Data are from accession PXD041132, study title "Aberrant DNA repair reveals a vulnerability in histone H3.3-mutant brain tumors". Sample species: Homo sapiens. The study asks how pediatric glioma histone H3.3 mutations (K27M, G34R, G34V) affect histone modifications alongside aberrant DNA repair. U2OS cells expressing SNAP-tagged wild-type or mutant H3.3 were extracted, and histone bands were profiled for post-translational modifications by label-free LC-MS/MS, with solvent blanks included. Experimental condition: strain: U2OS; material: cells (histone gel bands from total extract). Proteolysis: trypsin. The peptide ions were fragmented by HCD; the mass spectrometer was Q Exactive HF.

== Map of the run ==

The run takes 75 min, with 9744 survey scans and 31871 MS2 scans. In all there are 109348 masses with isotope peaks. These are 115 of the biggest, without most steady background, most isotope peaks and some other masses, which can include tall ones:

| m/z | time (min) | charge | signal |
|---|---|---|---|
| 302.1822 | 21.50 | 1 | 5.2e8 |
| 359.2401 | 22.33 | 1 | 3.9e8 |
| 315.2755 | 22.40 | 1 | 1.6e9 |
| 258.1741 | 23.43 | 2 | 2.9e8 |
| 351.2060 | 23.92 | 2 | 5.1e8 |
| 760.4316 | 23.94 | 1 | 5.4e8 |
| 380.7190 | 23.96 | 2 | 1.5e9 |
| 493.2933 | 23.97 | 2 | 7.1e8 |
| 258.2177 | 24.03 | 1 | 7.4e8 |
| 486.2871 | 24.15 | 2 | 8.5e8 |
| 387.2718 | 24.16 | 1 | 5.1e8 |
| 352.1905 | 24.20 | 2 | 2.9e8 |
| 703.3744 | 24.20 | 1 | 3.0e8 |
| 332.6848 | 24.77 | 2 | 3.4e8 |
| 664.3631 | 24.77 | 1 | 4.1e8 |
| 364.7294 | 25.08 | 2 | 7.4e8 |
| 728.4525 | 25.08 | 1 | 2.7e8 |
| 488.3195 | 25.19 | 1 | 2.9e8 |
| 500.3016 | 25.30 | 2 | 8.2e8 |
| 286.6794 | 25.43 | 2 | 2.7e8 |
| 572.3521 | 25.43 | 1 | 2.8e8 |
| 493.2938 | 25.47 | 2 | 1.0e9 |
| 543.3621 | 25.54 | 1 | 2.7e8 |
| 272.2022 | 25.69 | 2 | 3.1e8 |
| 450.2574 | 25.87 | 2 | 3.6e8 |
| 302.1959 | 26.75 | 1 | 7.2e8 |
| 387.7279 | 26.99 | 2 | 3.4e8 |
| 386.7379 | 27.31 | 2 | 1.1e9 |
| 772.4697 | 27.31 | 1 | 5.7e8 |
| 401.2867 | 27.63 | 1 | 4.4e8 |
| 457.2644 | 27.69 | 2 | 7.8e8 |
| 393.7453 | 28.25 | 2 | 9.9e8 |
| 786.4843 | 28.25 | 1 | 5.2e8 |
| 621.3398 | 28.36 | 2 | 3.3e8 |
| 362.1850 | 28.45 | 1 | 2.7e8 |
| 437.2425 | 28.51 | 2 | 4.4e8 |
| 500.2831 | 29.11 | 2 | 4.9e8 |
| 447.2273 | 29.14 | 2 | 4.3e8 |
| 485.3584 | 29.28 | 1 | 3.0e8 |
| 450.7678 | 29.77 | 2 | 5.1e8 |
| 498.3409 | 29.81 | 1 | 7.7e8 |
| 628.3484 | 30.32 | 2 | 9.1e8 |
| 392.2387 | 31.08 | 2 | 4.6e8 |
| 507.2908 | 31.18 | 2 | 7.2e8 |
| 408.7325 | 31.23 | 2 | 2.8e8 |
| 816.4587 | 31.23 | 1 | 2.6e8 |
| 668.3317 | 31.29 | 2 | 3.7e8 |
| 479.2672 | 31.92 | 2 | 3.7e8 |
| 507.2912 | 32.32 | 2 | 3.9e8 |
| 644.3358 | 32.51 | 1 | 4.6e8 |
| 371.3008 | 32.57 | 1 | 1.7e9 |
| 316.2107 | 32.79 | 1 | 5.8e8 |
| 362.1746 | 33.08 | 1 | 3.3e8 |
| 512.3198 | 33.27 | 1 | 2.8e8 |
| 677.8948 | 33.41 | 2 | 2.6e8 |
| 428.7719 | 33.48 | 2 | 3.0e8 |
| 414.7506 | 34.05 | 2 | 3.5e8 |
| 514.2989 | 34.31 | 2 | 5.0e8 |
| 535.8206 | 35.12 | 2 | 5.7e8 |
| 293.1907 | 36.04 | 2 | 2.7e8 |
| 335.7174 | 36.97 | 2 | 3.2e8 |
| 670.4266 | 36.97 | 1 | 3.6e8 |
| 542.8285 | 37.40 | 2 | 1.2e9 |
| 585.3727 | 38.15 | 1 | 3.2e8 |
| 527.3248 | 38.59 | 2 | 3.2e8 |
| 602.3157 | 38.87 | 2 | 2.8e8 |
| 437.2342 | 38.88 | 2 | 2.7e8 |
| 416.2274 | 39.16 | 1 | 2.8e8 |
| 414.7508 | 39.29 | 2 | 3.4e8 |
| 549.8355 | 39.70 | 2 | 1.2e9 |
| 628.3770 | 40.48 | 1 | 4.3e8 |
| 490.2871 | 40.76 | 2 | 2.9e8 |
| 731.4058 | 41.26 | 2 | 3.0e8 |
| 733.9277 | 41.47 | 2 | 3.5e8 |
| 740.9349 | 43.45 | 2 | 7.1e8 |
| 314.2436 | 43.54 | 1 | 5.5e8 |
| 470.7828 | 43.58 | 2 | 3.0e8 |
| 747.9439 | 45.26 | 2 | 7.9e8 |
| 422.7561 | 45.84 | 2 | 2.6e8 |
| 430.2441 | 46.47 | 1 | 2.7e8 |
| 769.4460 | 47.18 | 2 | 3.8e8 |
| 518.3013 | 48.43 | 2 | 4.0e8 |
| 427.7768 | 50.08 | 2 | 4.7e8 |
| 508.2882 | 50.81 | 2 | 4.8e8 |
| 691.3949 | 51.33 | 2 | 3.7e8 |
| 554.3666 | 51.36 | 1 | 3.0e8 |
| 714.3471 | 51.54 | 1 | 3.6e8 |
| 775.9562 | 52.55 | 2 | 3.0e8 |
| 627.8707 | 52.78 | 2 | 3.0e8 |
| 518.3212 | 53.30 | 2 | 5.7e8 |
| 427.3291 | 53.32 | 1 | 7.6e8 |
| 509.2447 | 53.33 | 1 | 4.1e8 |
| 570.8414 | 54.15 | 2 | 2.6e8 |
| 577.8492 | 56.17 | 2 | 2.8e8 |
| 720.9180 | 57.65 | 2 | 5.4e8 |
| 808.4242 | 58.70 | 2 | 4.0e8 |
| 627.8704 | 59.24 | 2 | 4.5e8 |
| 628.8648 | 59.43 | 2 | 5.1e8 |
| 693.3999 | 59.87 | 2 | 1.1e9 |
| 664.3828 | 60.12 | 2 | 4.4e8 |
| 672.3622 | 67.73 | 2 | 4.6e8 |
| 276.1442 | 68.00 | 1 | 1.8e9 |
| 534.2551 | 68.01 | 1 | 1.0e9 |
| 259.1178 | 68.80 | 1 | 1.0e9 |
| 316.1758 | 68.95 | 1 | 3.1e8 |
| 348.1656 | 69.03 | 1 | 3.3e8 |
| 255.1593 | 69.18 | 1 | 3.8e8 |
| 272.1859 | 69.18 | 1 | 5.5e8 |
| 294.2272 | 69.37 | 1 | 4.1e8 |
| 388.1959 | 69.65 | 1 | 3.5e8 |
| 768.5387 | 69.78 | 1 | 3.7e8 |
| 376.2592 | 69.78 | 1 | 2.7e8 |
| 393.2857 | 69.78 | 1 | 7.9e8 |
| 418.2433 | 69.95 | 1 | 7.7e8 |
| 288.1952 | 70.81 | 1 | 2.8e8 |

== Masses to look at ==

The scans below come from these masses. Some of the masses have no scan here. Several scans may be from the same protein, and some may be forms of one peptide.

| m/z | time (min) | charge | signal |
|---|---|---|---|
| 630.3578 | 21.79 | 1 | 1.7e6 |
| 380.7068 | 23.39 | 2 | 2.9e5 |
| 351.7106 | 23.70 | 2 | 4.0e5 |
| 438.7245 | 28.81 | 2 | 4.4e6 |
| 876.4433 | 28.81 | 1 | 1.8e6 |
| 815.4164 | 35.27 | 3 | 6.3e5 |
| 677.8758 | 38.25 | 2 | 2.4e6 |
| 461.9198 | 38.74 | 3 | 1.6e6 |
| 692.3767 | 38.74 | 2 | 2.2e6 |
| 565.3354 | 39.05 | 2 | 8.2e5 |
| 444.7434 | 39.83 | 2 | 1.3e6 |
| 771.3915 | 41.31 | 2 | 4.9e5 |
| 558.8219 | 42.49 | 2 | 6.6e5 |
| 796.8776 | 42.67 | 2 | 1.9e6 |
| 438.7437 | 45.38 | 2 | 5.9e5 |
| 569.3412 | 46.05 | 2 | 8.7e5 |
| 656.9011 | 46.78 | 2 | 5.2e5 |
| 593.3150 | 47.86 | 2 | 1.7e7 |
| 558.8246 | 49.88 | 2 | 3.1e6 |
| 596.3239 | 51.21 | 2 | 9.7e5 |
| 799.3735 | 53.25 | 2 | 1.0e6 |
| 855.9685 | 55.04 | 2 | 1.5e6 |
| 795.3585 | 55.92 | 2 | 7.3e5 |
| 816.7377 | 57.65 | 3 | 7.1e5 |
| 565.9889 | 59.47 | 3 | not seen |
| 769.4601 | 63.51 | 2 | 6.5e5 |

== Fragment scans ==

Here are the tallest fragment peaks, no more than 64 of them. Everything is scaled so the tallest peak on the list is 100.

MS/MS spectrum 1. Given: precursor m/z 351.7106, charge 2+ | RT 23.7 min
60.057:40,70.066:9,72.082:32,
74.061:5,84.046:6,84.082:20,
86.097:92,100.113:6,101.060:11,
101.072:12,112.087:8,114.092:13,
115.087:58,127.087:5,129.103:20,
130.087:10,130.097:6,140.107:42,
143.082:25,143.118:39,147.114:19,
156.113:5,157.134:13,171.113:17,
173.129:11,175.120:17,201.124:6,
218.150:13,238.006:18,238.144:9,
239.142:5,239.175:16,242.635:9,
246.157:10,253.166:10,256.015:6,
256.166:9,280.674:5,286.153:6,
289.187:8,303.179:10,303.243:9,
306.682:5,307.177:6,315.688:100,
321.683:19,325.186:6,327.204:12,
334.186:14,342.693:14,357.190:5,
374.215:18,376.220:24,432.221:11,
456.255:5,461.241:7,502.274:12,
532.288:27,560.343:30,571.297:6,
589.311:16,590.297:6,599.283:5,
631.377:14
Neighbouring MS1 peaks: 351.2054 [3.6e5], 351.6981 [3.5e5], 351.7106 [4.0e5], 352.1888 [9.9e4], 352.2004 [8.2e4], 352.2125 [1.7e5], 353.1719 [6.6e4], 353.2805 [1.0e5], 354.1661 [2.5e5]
Call: AAK(+56.03)SAAK, 90%
Fragment annotation: [(84.08, "imm K-NH3"), (115.09, "a2"), (129.10, "y1-H2O"), (130.09, "y1-NH3"), (143.08, "b2"), (147.11, "y1"), (201.12, "y2-NH3"), (218.15, "y2"), (280.67, "y5²⁺"), (289.19, "y3"), (327.20, "b3"), (376.22, "y4"), (560.34, "y5"), (631.38, "y6")]

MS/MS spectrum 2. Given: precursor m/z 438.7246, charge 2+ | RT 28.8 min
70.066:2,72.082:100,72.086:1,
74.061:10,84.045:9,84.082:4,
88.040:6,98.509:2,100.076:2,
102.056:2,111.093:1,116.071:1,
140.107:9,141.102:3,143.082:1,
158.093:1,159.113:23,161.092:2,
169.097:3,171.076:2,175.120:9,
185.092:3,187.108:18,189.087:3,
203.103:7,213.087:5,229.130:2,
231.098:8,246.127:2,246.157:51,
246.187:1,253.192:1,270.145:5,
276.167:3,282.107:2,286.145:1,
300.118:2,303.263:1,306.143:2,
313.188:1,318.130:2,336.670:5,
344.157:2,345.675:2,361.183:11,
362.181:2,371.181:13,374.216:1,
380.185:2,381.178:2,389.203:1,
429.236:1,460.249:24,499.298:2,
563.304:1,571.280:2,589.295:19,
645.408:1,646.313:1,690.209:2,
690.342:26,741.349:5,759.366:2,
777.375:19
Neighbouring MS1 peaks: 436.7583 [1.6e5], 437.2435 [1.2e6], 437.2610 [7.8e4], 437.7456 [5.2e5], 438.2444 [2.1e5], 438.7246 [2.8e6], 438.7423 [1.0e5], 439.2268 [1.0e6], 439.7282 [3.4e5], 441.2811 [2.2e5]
Call: VSTEVDAR, 99%
Fragment annotation: [(72.08, "imm V"), (74.06, "imm T"), (84.05, "imm E-H2O"), (88.04, "imm D"), (102.06, "imm E"), (158.09, "y1-NH3"), (159.11, "a2"), (161.09, "int. ST-CO"), (169.10, "b2-H2O"), (171.08, "int. ST-H2O"), (175.12, "y1"), (187.11, "b2"), (189.09, "int. ST"), (203.10, "int. TE-CO"), (213.09, "int. TE-H2O"), (229.13, "y2-NH3"), (231.10, "int. TE"), (246.16, "y2"), (270.15, "b3-H2O"), (286.15, "y5-H2O²⁺"), (300.12, "int. STE-H2O"), (318.13, "int. STE"), (336.67, "y6-H2O²⁺"), (344.16, "y3-NH3"), (345.68, "y6²⁺"), (361.18, "y3"), (380.19, "y7-H2O²⁺"), (460.25, "y4"), (571.28, "y5-H2O"), (589.30, "y5"), (690.34, "y6"), (759.37, "y7-H2O"), (777.38, "y7")]

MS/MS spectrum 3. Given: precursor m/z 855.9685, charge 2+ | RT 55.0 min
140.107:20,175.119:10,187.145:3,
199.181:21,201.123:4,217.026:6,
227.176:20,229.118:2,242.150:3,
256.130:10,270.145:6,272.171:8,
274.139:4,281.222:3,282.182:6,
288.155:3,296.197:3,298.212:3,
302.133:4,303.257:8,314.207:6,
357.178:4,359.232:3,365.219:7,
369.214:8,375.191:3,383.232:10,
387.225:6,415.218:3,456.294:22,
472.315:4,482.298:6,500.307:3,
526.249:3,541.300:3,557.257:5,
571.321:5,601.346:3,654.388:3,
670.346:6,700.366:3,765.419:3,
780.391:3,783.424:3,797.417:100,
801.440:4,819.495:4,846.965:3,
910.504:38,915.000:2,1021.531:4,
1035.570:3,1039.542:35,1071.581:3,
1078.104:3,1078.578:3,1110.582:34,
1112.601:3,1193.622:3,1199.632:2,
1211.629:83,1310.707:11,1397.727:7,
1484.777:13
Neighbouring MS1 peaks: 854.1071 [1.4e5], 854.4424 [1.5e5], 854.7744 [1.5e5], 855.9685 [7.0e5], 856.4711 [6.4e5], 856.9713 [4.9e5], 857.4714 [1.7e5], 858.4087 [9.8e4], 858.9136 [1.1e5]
Call: LLSSVTAELPEDK(+56.03)PR, 90%
Fragment annotation: [(175.12, "y1"), (199.18, "a2"), (201.12, "int. LS"), (227.18, "b2"), (256.13, "int. SSV-H2O"), (270.15, "int. LSS-H2O"), (272.17, "y2"), (274.14, "int. SSV"), (282.18, "int. K(+56.03)P"), (288.16, "int. LSS"), (296.20, "b3-H2O"), (302.13, "int. TAE"), (314.21, "b3"), (375.19, "int. SSVT"), (383.23, "b4-H2O"), (387.23, "int. LSSV"), (415.22, "int. TAEL"), (456.29, "y3"), (472.32, "a5"), (482.30, "b5-H2O"), (500.31, "b5"), (526.25, "int. PEDK(+56.03)"), (571.32, "y4"), (654.39, "b7-H2O"), (700.37, "y5"), (780.39, "y6-NH3"), (783.42, "b8-H2O"), (797.42, "y6"), (801.44, "b8"), (846.97, "p-H2O²⁺"), (910.50, "y7"), (1021.53, "y8-H2O"), (1039.54, "y8"), (1110.58, "y9"), (1193.62, "y10-H2O"), (1211.63, "y10"), (1310.71, "y11"), (1397.73, "y12"), (1484.78, "y13")]

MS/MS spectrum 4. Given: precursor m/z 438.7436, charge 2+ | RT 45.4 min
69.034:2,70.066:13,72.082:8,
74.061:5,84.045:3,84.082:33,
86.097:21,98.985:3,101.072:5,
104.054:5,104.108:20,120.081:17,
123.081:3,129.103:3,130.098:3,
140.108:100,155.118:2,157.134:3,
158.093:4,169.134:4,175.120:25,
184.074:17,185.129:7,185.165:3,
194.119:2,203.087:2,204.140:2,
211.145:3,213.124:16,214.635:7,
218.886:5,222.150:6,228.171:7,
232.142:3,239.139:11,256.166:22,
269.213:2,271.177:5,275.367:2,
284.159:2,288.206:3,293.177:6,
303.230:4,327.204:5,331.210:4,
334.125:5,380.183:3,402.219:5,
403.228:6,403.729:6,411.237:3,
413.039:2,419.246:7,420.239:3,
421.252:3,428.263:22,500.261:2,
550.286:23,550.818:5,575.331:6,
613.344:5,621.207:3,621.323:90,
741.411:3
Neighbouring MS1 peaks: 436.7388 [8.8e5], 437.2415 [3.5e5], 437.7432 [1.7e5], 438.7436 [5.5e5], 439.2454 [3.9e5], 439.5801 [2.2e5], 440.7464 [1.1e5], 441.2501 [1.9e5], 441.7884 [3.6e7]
Call: AK(+56.03)AMMLR, 90%
Fragment annotation: [(86.10, "imm L/I"), (104.05, "imm M"), (158.09, "y1-NH3"), (175.12, "y1"), (228.17, "a2"), (239.14, "b2-NH3"), (256.17, "b2"), (271.18, "y2-NH3"), (288.21, "y2"), (327.20, "b3"), (334.13, "int. AMM"), (402.22, "y3-NH3"), (403.23, "y6²⁺"), (419.25, "y3"), (550.29, "y4"), (621.32, "y5")]

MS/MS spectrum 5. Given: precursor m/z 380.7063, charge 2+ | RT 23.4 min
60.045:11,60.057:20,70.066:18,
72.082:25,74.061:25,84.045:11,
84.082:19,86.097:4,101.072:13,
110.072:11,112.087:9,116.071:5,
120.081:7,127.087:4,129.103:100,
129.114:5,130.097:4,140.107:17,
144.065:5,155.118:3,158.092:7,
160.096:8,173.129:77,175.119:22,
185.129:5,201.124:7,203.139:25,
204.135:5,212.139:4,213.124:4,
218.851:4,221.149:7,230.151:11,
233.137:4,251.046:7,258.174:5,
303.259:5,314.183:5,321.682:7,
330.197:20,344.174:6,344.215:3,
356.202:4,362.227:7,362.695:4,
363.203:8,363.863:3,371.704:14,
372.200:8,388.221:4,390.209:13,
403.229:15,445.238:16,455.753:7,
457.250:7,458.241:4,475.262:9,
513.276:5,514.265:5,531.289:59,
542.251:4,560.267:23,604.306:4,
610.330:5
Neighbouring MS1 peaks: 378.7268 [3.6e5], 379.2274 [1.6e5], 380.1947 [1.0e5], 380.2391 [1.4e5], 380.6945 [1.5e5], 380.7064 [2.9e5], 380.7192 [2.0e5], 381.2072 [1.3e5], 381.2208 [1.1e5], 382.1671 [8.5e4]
Call: unassigned

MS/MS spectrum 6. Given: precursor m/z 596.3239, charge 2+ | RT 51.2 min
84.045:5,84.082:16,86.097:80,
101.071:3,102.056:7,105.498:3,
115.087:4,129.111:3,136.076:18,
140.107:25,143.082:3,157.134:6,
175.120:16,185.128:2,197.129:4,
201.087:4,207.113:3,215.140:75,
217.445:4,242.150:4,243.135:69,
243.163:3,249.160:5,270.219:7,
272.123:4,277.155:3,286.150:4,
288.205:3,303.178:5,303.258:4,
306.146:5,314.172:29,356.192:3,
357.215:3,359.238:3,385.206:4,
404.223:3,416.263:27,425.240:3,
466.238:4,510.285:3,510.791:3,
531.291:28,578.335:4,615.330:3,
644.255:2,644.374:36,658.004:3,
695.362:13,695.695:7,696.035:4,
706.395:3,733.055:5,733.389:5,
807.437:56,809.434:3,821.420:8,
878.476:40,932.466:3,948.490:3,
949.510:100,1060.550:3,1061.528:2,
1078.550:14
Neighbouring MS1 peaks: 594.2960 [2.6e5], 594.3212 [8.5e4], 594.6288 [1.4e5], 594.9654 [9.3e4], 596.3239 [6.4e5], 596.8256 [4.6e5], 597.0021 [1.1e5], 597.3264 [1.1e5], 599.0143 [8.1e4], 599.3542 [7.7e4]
Call: LEAAYLDLQR, 99%
Fragment annotation: [(84.05, "imm E-H2O"), (86.10, "imm L/I"), (101.07, "imm Q"), (102.06, "imm E"), (115.09, "int. AA-CO"), (136.08, "imm Y"), (143.08, "int. AA"), (175.12, "y1"), (201.09, "int. EA"), (215.14, "a2"), (242.15, "int. LQ"), (243.14, "b2"), (249.16, "int. YL-CO"), (272.12, "int. EAA"), (277.16, "int. YL"), (286.15, "y2-NH3"), (303.18, "y2"), (306.15, "int. AAY"), (314.17, "b3"), (357.22, "a4"), (385.21, "b4"), (404.22, "y6²⁺"), (416.26, "y3"), (531.29, "y4"), (644.37, "y5"), (807.44, "y6"), (878.48, "y7"), (949.51, "y8"), (1060.55, "y9-H2O"), (1061.53, "y9-NH3"), (1078.55, "y9")]

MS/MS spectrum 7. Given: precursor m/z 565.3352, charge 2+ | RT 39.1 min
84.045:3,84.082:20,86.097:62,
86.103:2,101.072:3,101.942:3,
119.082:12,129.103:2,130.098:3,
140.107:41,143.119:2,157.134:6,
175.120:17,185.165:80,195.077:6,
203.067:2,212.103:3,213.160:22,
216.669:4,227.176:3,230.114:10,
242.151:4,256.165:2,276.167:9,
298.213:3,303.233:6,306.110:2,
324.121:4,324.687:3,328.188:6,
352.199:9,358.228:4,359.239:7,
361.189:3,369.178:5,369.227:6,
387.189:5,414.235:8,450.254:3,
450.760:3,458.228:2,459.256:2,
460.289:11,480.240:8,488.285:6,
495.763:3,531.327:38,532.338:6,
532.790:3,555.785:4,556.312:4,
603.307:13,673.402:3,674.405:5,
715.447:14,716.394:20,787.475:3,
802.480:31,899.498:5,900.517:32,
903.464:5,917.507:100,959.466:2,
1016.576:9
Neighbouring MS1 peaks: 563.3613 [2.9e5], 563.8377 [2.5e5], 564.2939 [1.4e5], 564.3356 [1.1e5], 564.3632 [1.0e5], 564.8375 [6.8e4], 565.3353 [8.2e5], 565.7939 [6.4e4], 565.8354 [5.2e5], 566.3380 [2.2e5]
Call: LVDSK(+56.03)AK(+56.03)TR, 90%
Fragment annotation: [(86.10, "imm L/I"), (175.12, "y1"), (185.17, "a2"), (203.07, "int. DS"), (213.16, "b2"), (256.17, "int. K(+56.03)A"), (276.17, "y2"), (328.19, "b3"), (358.23, "y5²⁺"), (369.18, "int. DSK(+56.03)-H2O"), (387.19, "int. DSK(+56.03)"), (450.25, "y7-H2O²⁺"), (450.76, "y7-H2O²⁺+i"), (458.23, "int. DSK(+56.03)A"), (459.26, "y7²⁺"), (460.29, "y3"), (531.33, "y4"), (715.45, "y5"), (802.48, "y6"), (899.50, "y7-H2O"), (917.51, "y7"), (1016.58, "y8")]

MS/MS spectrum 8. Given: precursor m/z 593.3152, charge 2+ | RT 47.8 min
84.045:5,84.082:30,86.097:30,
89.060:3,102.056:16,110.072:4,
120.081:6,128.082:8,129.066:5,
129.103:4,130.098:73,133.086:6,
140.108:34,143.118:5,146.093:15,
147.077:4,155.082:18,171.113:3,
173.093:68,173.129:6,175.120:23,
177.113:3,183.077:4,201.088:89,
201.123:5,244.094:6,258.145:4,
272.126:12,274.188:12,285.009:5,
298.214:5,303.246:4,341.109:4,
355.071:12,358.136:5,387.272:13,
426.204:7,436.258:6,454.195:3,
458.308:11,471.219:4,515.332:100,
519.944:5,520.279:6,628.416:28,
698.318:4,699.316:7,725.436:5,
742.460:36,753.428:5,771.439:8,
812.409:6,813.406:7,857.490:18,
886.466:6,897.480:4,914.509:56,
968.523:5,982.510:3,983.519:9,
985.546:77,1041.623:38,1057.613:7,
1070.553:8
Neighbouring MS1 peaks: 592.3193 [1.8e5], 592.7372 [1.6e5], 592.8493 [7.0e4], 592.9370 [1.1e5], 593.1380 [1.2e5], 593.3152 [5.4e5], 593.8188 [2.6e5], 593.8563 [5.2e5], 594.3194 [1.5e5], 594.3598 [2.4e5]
Call: AEAGDNLGALVR, 99%
Fragment annotation: [(84.05, "imm E-H2O"), (86.10, "imm L/I"), (102.06, "imm E"), (129.07, "int. AG"), (143.12, "int. LG-CO"), (171.11, "int. LG"), (173.09, "a2"), (175.12, "y1"), (183.08, "b2-H2O"), (201.09, "b2"), (244.09, "int. AGD"), (272.13, "b3"), (274.19, "y2"), (358.14, "int. AGDN"), (387.27, "y3"), (458.31, "y4"), (515.33, "y5"), (628.42, "y6"), (725.44, "y7-NH3"), (742.46, "y7"), (857.49, "y8"), (897.48, "y9-NH3"), (914.51, "y9"), (968.52, "y10-NH3"), (985.55, "y10")]

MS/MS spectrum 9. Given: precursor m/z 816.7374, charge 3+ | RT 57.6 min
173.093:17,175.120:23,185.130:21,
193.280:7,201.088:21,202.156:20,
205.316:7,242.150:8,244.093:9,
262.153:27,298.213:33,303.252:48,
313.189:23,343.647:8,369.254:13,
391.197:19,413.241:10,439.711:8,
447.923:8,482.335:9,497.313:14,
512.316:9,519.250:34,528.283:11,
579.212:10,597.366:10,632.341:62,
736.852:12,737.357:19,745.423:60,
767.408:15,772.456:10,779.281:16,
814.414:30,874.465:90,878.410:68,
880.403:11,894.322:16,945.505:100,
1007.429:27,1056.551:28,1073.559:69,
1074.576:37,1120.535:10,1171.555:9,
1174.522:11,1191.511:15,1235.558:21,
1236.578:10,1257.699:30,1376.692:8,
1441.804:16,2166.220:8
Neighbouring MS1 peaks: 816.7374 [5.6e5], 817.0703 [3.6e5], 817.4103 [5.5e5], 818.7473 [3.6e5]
Call: AEDGENYDIK(+56.03)K(+56.03)QAEILQESR, 90%
Fragment annotation: [(173.09, "a2"), (175.12, "y1"), (201.09, "b2"), (242.15, "int. LQ"), (244.09, "int. EN"), (262.15, "y2"), (298.21, "int. IK(+56.03)"), (313.19, "int. K(+56.03)Q"), (369.25, "int. K(+56.03)K(+56.03)"), (391.20, "y3"), (413.24, "int. DIK(+56.03)"), (482.34, "int. IK(+56.03)K(+56.03)"), (497.31, "int. K(+56.03)K(+56.03)Q"), (519.25, "y4"), (528.28, "y9-H2O²⁺"), (597.37, "int. DIK(+56.03)K(+56.03)"), (632.34, "y5"), (745.42, "y6"), (779.28, "b7"), (874.47, "y7"), (894.32, "b8"), (945.51, "y8"), (1056.55, "y9-NH3"), (1073.56, "y9"), (1191.51, "b10"), (1257.70, "y10"), (1441.80, "y11")]

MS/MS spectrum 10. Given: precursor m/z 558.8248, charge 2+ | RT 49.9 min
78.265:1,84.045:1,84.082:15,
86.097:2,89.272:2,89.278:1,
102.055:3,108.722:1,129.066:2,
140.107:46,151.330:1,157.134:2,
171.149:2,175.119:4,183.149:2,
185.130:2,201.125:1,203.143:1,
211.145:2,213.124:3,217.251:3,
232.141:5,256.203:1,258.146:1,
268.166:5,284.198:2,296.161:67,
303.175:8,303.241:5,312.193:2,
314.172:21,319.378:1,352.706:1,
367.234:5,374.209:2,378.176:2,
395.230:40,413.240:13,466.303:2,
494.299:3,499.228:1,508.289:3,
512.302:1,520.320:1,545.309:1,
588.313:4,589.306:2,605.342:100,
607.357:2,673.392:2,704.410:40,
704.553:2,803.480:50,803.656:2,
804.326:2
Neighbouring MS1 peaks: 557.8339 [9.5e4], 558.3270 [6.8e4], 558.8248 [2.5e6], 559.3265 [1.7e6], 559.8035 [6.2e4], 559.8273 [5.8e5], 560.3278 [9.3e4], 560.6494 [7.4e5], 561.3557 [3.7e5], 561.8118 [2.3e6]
Call: EK(+56.03)VVPLYGR, 90%
Fragment annotation: [(84.05, "imm E-H2O"), (86.10, "imm L/I"), (102.06, "a1"), (175.12, "y1"), (183.15, "int. PL-CO"), (211.15, "int. PL"), (232.14, "y2"), (256.20, "int. K(+56.03)V-CO"), (284.20, "int. K(+56.03)V"), (296.16, "b2-H2O"), (303.18, "y5²⁺"), (314.17, "b2"), (352.71, "y6²⁺"), (374.21, "int. PLY"), (378.18, "y3-NH3"), (395.23, "b3-H2O"), (413.24, "b3"), (494.30, "y8²⁺"), (508.29, "y4"), (588.31, "y5-NH3"), (605.34, "y5"), (704.41, "y6"), (803.48, "y7")]

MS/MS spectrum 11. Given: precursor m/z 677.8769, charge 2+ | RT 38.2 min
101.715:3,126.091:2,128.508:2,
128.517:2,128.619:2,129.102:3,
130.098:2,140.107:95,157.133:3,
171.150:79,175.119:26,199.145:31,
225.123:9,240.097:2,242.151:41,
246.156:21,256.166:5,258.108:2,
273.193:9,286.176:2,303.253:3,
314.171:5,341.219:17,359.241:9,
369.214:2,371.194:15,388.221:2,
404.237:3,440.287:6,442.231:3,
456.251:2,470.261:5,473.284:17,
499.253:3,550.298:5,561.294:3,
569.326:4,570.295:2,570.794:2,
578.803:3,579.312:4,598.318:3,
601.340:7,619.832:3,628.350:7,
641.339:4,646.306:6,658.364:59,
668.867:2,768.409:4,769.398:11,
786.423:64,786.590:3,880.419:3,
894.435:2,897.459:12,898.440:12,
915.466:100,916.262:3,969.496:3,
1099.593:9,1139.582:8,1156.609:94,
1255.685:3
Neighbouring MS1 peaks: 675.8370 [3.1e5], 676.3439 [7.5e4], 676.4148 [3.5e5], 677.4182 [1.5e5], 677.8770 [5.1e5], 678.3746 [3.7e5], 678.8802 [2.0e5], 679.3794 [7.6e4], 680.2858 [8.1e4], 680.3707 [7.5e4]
Call: VVGK(+56.03)EQGQNLAR, 90%
Fragment annotation: [(171.15, "a2"), (175.12, "y1"), (199.15, "b2"), (240.10, "int. EQ-H2O"), (242.15, "int. GK(+56.03)"), (246.16, "y2"), (256.17, "b3"), (258.11, "int. EQ"), (286.18, "int. K(+56.03)E-CO"), (314.17, "int. K(+56.03)E"), (341.22, "int. VGK(+56.03)"), (359.24, "y3"), (371.19, "int. GK(+56.03)E"), (440.29, "b4"), (442.23, "int. K(+56.03)EQ"), (470.26, "int. VGK(+56.03)E"), (473.28, "y4"), (499.25, "int. GK(+56.03)EQ"), (550.30, "y9²⁺"), (569.33, "b5"), (570.30, "y10-NH3²⁺"), (570.79, "y10-NH3²⁺+i"), (578.80, "y10²⁺"), (601.34, "y5"), (619.83, "y11-NH3²⁺"), (641.34, "y6-NH3"), (658.36, "y6"), (668.87, "p-H2O²⁺"), (769.40, "y7-NH3"), (786.42, "y7"), (897.46, "y8-H2O"), (898.44, "y8-NH3"), (915.47, "y8"), (1099.59, "y9"), (1139.58, "y10-NH3"), (1156.61, "y10"), (1255.69, "y11")]

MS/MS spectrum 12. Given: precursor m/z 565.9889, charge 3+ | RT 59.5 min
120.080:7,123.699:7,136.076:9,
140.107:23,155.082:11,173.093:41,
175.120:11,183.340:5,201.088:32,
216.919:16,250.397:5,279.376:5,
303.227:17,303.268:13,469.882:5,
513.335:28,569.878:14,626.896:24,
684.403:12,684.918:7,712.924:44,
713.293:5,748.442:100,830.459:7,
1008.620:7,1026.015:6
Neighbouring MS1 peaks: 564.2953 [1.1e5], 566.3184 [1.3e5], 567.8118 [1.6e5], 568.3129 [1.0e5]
Call: AEAGDNLGALVRGLK(+56.03)R, 35%
Fragment annotation: [(173.09, "a2"), (175.12, "y1"), (201.09, "b2"), (513.34, "y9²⁺"), (569.88, "y10²⁺"), (626.90, "y11²⁺"), (712.92, "y13²⁺"), (748.44, "y14²⁺")]

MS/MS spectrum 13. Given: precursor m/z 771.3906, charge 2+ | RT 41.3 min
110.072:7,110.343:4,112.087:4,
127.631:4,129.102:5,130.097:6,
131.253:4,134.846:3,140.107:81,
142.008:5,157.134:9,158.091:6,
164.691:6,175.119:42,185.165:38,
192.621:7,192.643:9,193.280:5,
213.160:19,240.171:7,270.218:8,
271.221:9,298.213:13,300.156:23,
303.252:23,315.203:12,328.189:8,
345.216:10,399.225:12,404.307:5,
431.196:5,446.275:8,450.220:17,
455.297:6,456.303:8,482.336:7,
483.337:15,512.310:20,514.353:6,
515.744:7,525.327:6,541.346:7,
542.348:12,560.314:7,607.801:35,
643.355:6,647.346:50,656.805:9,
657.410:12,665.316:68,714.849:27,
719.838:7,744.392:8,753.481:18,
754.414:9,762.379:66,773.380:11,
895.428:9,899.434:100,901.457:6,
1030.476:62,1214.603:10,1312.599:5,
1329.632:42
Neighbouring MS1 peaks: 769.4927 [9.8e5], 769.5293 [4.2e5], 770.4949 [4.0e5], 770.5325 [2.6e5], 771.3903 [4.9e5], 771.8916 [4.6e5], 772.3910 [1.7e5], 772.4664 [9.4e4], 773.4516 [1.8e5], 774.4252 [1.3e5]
Call: IVDK(+56.03)MHDSNTGIR, 90%
Fragment annotation: [(110.07, "imm H"), (112.09, "imm R-NH3"), (158.09, "y1-NH3"), (175.12, "y1"), (185.17, "a2"), (213.16, "b2"), (300.16, "int. DK(+56.03)"), (328.19, "b3"), (399.23, "int. VDK(+56.03)"), (431.20, "int. DK(+56.03)M"), (446.28, "y4"), (450.22, "y8²⁺"), (512.31, "b4"), (515.74, "y9²⁺"), (560.31, "y5"), (607.80, "y10²⁺"), (643.36, "b5"), (647.35, "y6"), (656.81, "y11-NH3²⁺"), (665.32, "y11²⁺"), (714.85, "y12²⁺"), (762.38, "y7"), (895.43, "b7"), (899.43, "y8"), (1030.48, "y9"), (1214.60, "y10"), (1312.60, "y11-NH3"), (1329.63, "y11")]

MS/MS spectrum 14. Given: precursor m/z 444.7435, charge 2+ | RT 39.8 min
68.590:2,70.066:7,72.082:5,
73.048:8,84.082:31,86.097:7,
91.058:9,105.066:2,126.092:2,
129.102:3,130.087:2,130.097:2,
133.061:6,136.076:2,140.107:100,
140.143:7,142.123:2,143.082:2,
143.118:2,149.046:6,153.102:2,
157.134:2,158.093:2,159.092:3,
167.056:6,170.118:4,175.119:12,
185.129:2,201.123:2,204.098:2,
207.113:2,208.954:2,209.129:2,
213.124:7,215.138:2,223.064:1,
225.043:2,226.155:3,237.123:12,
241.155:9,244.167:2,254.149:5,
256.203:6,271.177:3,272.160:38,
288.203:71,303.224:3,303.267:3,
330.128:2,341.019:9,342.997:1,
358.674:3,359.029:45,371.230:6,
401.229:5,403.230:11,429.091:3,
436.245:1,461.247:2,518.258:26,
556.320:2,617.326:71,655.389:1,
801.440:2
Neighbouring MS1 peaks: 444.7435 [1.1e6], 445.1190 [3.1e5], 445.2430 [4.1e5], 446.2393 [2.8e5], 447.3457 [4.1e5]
Call: SK(+56.03)VDDLR, 90%
Fragment annotation: [(72.08, "imm V"), (86.10, "imm L/I"), (158.09, "y1-NH3"), (175.12, "y1"), (244.17, "a2"), (254.15, "b2-H2O"), (271.18, "y2-NH3"), (272.16, "b2"), (288.20, "y2"), (330.13, "int. VDD"), (371.23, "b3"), (401.23, "y6²⁺"), (403.23, "y3"), (518.26, "y4"), (617.33, "y5"), (801.44, "y6")]

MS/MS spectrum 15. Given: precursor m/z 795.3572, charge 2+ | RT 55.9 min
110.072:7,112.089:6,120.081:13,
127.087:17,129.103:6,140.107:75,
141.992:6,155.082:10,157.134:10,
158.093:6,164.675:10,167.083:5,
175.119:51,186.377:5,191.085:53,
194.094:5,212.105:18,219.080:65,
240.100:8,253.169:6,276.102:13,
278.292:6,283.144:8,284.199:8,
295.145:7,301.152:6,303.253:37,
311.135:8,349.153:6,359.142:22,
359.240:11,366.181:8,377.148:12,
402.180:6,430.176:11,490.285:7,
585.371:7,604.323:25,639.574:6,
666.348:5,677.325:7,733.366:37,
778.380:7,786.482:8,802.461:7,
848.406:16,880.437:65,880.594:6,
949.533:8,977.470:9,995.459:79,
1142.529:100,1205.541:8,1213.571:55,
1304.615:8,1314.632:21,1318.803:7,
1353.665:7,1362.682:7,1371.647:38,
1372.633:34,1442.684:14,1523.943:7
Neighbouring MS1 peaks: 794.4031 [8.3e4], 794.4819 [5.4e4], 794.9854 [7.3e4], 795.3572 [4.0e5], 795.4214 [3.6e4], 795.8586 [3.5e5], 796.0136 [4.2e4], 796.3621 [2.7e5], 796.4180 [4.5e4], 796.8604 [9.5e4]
Call: M(+15.99)AGTAFDFENMK(+56.03)R, 90%
Fragment annotation: [(112.09, "imm R-NH3"), (120.08, "imm F"), (155.08, "b2-CH4SO"), (158.09, "y1-NH3"), (175.12, "y1"), (191.09, "a2"), (212.11, "b3-CH4SO"), (219.08, "b2"), (276.10, "b3"), (301.15, "int. AGTA"), (349.15, "a4"), (359.14, "b4-H2O"), (359.24, "y2"), (377.15, "b4"), (430.18, "b5-H2O"), (490.29, "y3"), (604.32, "y4"), (677.33, "y11-H2O²⁺"), (733.37, "y5"), (880.44, "y6"), (977.47, "y7-H2O"), (995.46, "y7"), (1142.53, "y8"), (1213.57, "y9"), (1314.63, "y10"), (1371.65, "y11"), (1442.68, "y12")]

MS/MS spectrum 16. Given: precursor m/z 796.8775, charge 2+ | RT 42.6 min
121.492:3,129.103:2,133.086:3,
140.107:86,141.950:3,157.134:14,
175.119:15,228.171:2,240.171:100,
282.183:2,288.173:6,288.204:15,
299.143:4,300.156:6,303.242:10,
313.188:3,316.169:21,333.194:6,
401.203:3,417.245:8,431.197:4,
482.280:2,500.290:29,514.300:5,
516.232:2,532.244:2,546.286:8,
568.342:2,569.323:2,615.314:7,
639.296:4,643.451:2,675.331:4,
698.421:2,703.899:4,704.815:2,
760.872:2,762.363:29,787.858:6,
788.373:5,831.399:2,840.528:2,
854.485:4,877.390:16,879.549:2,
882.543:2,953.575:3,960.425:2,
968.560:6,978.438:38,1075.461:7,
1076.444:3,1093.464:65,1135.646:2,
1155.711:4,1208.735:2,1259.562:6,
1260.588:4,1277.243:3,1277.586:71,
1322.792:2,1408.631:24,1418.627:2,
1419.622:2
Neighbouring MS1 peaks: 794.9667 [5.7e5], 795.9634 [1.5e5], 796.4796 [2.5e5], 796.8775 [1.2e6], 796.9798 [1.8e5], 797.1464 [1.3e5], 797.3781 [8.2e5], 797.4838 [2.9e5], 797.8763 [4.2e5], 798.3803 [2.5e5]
Call: K(+56.03)MK(+56.03)DTDSEEEIR, 90%
Fragment annotation: [(157.13, "a1"), (175.12, "y1"), (288.17, "a2"), (288.20, "y2"), (299.14, "b2-NH3"), (300.16, "int. K(+56.03)D"), (316.17, "b2"), (401.20, "int. K(+56.03)DT"), (417.25, "y3"), (431.20, "int. MK(+56.03)D"), (482.28, "b3-H2O"), (500.29, "b3"), (516.23, "int. K(+56.03)DTD"), (532.24, "int. MK(+56.03)DT"), (546.29, "y4"), (615.31, "b4"), (639.30, "y10²⁺"), (675.33, "y5"), (704.82, "y11²⁺"), (762.36, "y6"), (831.40, "b6"), (877.39, "y7"), (960.43, "y8-H2O"), (978.44, "y8"), (1075.46, "y9-H2O"), (1076.44, "y9-NH3"), (1093.46, "y9"), (1277.59, "y10"), (1408.63, "y11"), (1418.63, "b11"), (1419.62, "b11+i")]

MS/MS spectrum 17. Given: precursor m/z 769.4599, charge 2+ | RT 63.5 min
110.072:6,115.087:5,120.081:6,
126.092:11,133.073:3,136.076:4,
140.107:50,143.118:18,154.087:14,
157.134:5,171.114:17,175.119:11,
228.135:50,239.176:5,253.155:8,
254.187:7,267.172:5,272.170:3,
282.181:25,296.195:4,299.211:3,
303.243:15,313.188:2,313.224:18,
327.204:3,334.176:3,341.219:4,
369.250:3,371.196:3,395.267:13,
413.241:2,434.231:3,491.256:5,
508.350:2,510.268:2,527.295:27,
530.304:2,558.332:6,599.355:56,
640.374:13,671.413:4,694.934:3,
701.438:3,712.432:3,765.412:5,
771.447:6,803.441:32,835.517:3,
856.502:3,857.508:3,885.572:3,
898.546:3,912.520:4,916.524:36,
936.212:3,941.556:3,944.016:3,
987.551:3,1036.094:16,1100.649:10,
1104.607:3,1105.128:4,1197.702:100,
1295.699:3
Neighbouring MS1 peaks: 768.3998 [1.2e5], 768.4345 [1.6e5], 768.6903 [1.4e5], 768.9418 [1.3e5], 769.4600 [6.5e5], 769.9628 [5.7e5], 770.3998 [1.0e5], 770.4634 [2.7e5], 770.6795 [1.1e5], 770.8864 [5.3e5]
Call: GLGLPK(+56.03)LYLPTGPR, 90%
Fragment annotation: [(136.08, "imm Y"), (143.12, "a2"), (171.11, "b2"), (175.12, "y1"), (228.14, "b3"), (254.19, "int. PK(+56.03)-CO"), (272.17, "y2"), (282.18, "int. PK(+56.03)"), (313.22, "a4"), (341.22, "b4"), (395.27, "int. LPK(+56.03)"), (508.35, "int. LPK(+56.03)L"), (510.27, "y5-NH3"), (527.30, "y5"), (558.33, "int. PK(+56.03)LY"), (599.36, "y10²⁺"), (640.37, "y6"), (671.41, "int. PK(+56.03)LYL"), (803.44, "y7"), (898.55, "b8"), (916.52, "y8"), (1100.65, "y9"), (1197.70, "y10")]

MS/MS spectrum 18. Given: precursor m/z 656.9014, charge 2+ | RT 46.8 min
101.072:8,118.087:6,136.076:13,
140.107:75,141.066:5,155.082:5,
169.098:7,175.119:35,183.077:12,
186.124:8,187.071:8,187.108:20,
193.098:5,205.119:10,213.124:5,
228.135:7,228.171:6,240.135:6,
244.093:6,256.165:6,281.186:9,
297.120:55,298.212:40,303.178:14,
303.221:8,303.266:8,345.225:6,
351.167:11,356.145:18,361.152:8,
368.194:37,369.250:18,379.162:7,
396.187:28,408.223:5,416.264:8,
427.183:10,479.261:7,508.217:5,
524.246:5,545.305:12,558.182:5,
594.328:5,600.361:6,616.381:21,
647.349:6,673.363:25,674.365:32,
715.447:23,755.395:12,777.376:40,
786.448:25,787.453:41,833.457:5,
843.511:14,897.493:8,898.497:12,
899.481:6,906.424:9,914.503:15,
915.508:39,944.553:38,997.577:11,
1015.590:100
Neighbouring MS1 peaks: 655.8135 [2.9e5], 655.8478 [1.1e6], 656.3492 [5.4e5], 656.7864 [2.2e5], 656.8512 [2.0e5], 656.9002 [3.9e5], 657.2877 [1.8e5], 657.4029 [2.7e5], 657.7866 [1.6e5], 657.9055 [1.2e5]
Call: LK(+56.03)ATQVSK(+56.03)GIR, 90%
Fragment annotation: [(101.07, "imm Q"), (175.12, "y1"), (281.19, "b2-NH3"), (298.21, "b2"), (345.23, "y3"), (369.25, "b3"), (600.36, "y10²⁺"), (616.38, "y5"), (715.45, "y6"), (843.51, "y7"), (944.55, "y8"), (997.58, "y9-H2O"), (1015.59, "y9")]

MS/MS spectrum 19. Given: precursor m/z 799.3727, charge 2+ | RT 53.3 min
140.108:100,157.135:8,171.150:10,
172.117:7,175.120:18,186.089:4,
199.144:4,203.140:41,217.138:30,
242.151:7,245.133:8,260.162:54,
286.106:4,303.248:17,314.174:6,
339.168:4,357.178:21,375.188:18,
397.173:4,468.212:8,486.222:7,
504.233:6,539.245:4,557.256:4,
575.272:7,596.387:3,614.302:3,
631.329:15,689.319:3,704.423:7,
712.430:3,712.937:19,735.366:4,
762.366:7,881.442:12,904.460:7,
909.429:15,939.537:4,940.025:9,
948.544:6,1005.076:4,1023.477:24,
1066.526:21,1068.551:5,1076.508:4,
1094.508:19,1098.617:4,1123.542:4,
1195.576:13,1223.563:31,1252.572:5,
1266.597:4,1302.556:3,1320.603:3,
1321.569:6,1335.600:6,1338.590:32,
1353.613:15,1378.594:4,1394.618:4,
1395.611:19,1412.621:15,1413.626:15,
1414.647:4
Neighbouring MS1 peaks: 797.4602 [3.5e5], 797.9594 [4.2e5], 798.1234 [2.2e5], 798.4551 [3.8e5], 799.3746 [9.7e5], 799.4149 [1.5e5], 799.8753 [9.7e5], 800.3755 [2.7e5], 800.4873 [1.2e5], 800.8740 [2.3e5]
Call: MLTERMFNAENGK(+57.02), 20%; else MLTERMFNAE(+57.02)NGK, 15%
Fragment annotation (top candidate): [(217.14, "a2"), (245.13, "b2"), (486.22, "y4-H2O"), (504.23, "y4"), (539.25, "b9-NH3²⁺"), (575.27, "y5"), (614.30, "b5-NH3"), (631.33, "b5"), (689.32, "y6"), (762.37, "b6"), (881.44, "a7"), (909.43, "b7"), (1023.48, "b8"), (1076.51, "b9-H2O"), (1094.51, "b9"), (1123.54, "y9"), (1223.56, "b10"), (1252.57, "y10"), (1335.60, "y11-H2O"), (1353.61, "y11"), (1394.62, "b12")]

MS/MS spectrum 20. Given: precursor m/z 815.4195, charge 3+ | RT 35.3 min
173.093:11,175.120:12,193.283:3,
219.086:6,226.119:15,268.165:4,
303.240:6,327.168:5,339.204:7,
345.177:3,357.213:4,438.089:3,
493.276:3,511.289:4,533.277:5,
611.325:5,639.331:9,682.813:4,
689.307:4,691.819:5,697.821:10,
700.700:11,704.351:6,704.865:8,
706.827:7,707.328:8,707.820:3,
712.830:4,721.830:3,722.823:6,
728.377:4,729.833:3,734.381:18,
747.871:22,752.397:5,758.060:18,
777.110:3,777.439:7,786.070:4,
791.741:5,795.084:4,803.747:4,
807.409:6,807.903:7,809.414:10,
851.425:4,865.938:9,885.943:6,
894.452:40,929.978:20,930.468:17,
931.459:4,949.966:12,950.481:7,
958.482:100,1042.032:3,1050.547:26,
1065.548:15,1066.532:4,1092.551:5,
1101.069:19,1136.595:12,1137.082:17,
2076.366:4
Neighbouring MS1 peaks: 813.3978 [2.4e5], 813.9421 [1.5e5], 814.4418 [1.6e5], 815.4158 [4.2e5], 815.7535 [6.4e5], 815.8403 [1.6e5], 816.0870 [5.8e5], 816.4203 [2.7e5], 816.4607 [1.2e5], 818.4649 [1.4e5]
Call: ATATK(+56.03)GAGVHSGERPPHSLSSNAR, 90%
Fragment annotation: [(173.09, "b2"), (175.12, "y1"), (226.12, "b3-H2O"), (327.17, "b4-H2O"), (339.20, "int. ATK(+56.03)-H2O"), (345.18, "b4"), (357.21, "int. ATK(+56.03)"), (511.29, "b5-H2O"), (533.28, "y10²⁺"), (611.33, "y11²⁺"), (704.35, "y13²⁺"), (734.38, "y7"), (747.87, "y14²⁺"), (758.06, "y22³⁺"), (791.74, "y23³⁺"), (807.41, "y15-H2O²⁺"), (807.90, "y15-NH3²⁺"), (809.41, "p-H2O³⁺"), (865.94, "y16²⁺"), (885.94, "y17-NH3²⁺"), (894.45, "y17²⁺"), (929.98, "y18²⁺"), (949.97, "y19-NH3²⁺"), (950.48, "y9-H2O"), (958.48, "y19²⁺"), (1042.03, "y20-NH3²⁺"), (1050.55, "y20²⁺"), (1065.55, "y10"), (1092.55, "y21-NH3²⁺"), (1101.07, "y21²⁺"), (1136.60, "y22²⁺")]

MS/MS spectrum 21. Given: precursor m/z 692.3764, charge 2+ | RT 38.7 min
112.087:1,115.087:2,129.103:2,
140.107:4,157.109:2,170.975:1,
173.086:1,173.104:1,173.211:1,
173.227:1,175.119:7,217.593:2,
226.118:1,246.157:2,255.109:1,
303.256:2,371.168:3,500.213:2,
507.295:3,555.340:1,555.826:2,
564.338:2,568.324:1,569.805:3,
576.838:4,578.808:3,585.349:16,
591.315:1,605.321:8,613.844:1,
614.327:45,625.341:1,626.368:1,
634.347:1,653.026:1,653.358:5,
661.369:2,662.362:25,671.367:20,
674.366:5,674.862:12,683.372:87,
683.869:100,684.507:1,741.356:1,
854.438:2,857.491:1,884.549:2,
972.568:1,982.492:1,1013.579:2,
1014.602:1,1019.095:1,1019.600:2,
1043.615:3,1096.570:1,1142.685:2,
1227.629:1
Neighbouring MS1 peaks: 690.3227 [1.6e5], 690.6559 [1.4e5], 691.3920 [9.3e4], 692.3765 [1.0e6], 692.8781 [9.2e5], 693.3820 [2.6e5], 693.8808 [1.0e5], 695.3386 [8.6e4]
Call: (+42.01)-GDREQLLQRAR, 99%
Fragment annotation: [(112.09, "imm R-NH3"), (157.11, "y1-H2O"), (175.12, "y1"), (246.16, "y2"), (371.17, "b3"), (500.21, "b4"), (507.30, "y8²⁺"), (569.81, "b9²⁺"), (576.84, "y9-NH3²⁺"), (585.35, "y9²⁺"), (605.32, "b10²⁺"), (626.37, "y5-NH3"), (634.35, "y10-NH3²⁺"), (683.37, "p-H2O²⁺"), (683.87, "p-NH3²⁺"), (741.36, "b6"), (854.44, "b7"), (884.55, "y7"), (982.49, "b8"), (1013.58, "y8")]

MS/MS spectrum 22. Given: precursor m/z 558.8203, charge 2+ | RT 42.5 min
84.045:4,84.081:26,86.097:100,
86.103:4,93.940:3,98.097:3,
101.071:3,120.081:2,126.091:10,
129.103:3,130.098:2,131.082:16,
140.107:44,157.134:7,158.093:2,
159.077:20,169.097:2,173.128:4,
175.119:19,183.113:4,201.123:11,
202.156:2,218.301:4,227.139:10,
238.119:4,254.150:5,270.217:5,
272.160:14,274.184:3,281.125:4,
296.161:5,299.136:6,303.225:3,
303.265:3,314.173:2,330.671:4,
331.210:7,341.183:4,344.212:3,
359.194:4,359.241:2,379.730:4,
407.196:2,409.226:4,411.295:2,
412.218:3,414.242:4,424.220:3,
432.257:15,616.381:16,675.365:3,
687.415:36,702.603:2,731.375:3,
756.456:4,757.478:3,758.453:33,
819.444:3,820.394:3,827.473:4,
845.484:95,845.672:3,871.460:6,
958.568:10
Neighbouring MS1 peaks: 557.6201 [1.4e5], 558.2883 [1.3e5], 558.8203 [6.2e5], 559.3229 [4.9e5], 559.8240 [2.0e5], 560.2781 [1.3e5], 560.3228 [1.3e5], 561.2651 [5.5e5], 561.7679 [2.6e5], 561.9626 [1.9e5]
Call: SAISAAK(+56.03)TGVR, 90%
Fragment annotation: [(86.10, "imm L/I"), (131.08, "a2"), (158.09, "y1-NH3"), (159.08, "b2"), (173.13, "int. IS-CO"), (175.12, "y1"), (183.11, "int. IS-H2O"), (201.12, "int. IS"), (254.15, "b3-H2O"), (272.16, "b3"), (274.18, "y2"), (331.21, "y3"), (341.18, "b4-H2O"), (344.21, "y6²⁺"), (359.19, "b4"), (379.73, "y7²⁺"), (412.22, "b5-H2O"), (414.24, "y4-H2O"), (432.26, "y4"), (616.38, "y5"), (687.42, "y6"), (758.45, "y7"), (827.47, "y8-H2O"), (845.48, "y8"), (958.57, "y9")]

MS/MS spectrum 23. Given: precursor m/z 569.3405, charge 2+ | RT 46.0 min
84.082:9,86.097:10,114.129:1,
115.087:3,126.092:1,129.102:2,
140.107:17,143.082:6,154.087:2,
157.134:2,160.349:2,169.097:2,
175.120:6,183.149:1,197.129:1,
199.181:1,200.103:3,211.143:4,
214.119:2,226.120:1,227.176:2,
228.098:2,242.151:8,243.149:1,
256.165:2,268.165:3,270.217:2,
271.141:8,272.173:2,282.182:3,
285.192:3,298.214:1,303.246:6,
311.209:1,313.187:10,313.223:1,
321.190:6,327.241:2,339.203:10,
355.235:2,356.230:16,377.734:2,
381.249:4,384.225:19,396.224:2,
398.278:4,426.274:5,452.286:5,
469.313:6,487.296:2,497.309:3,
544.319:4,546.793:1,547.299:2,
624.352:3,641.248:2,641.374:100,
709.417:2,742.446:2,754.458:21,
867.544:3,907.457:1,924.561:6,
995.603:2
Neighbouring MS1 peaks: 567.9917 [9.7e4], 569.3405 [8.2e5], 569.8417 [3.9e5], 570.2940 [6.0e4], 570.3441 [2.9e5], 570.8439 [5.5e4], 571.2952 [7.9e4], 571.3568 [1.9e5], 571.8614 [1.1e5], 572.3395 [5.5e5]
Call: AAAGLLPGGK(+56.03)AR, 90%
Fragment annotation: [(86.10, "imm L/I"), (115.09, "a2"), (143.08, "b2"), (175.12, "y1"), (183.15, "int. LP-CO"), (199.18, "int. LL-CO"), (200.10, "int. AAG"), (211.14, "int. LP"), (214.12, "b3"), (227.18, "int. LL"), (242.15, "int. GK(+56.03)"), (256.17, "int. K(+56.03)A"), (268.17, "int. LPG"), (271.14, "b4"), (313.19, "int. GK(+56.03)A"), (321.19, "y6²⁺"), (355.24, "int. AGLL"), (356.23, "a5"), (377.73, "y7²⁺"), (381.25, "int. GLLP"), (384.23, "b5"), (396.22, "int. PGGK(+56.03)"), (469.31, "a6"), (487.30, "y4"), (497.31, "b6"), (544.32, "y5"), (624.35, "y6-NH3"), (641.37, "y6"), (754.46, "y7"), (867.54, "y8"), (924.56, "y9"), (995.60, "y10")]

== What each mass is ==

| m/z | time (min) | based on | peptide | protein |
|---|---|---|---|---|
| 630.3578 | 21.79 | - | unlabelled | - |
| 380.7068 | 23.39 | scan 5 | unlabelled | - |
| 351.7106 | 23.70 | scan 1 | AAK(+56.03)SAAK | H1-2 (or a close relative) |
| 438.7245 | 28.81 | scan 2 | VSTEVDAR | TALDO1 |
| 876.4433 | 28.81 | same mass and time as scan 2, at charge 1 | VSTEVDAR | TALDO1 |
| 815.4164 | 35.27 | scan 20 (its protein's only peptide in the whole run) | ATATK(+56.03)GAGVHSGERPPHSLSSNAR | NAA30 (rests on one peptide) |
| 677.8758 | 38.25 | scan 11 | VVGK(+56.03)EQGQNLAR | RAP1B (or a close relative) |
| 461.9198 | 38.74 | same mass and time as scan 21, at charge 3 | (+42.01)-GDREQLLQRAR | YWHAH |
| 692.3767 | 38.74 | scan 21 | (+42.01)-GDREQLLQRAR | YWHAH |
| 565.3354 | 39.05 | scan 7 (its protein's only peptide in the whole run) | LVDSK(+56.03)AK(+56.03)TR | MAP2K7 (rests on one peptide) |
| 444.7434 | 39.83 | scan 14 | SK(+56.03)VDDLR | PSMC1 |
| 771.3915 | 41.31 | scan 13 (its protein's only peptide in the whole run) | IVDK(+56.03)MHDSNTGIR | PLEK2 (rests on one peptide) |
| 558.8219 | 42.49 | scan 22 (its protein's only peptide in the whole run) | SAISAAK(+56.03)TGVR | NUSAP1 (rests on one peptide) |
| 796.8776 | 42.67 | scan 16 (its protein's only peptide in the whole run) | K(+56.03)MK(+56.03)DTDSEEEIR | CALM1 (rests on one peptide) |
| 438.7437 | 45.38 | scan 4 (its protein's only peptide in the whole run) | AK(+56.03)AMMLR | GPS1 (rests on one peptide) |
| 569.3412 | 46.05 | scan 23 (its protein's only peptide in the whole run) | AAAGLLPGGK(+56.03)AR | STRIP1 (rests on one peptide) |
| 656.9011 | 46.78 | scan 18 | LK(+56.03)ATQVSK(+56.03)GIR | GSN |
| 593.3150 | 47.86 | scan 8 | AEAGDNLGALVR | TUFM |
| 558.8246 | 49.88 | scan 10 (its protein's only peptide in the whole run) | EK(+56.03)VVPLYGR | RNF5 (rests on one peptide) |
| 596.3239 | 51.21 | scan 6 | LEAAYLDLQR | TBCA |
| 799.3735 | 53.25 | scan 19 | MLTERMFNAENGK(+57.02) (only a guess) | TALDO1, if the peptide is right |
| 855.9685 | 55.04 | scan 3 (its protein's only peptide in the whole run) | LLSSVTAELPEDK(+56.03)PR | QTRT2 (rests on one peptide) |
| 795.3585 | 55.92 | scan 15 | M(+15.99)AGTAFDFENMK(+56.03)R | GDI1 |
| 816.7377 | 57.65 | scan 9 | AEDGENYDIK(+56.03)K(+56.03)QAEILQESR | TBCA |
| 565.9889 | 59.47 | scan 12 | AEAGDNLGALVRGLK(+56.03)R (only a guess) | TUFM, if the peptide is right |
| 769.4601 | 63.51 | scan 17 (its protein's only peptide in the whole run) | GLGLPK(+56.03)LYLPTGPR | CDKN1A (rests on one peptide) |

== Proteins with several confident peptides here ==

- Scans 6 and 9: 2 peptides of Tubulin-specific chaperone A (TBCA, O75347). These scans cover residues 42-61 and 71-80 of its 108 residues.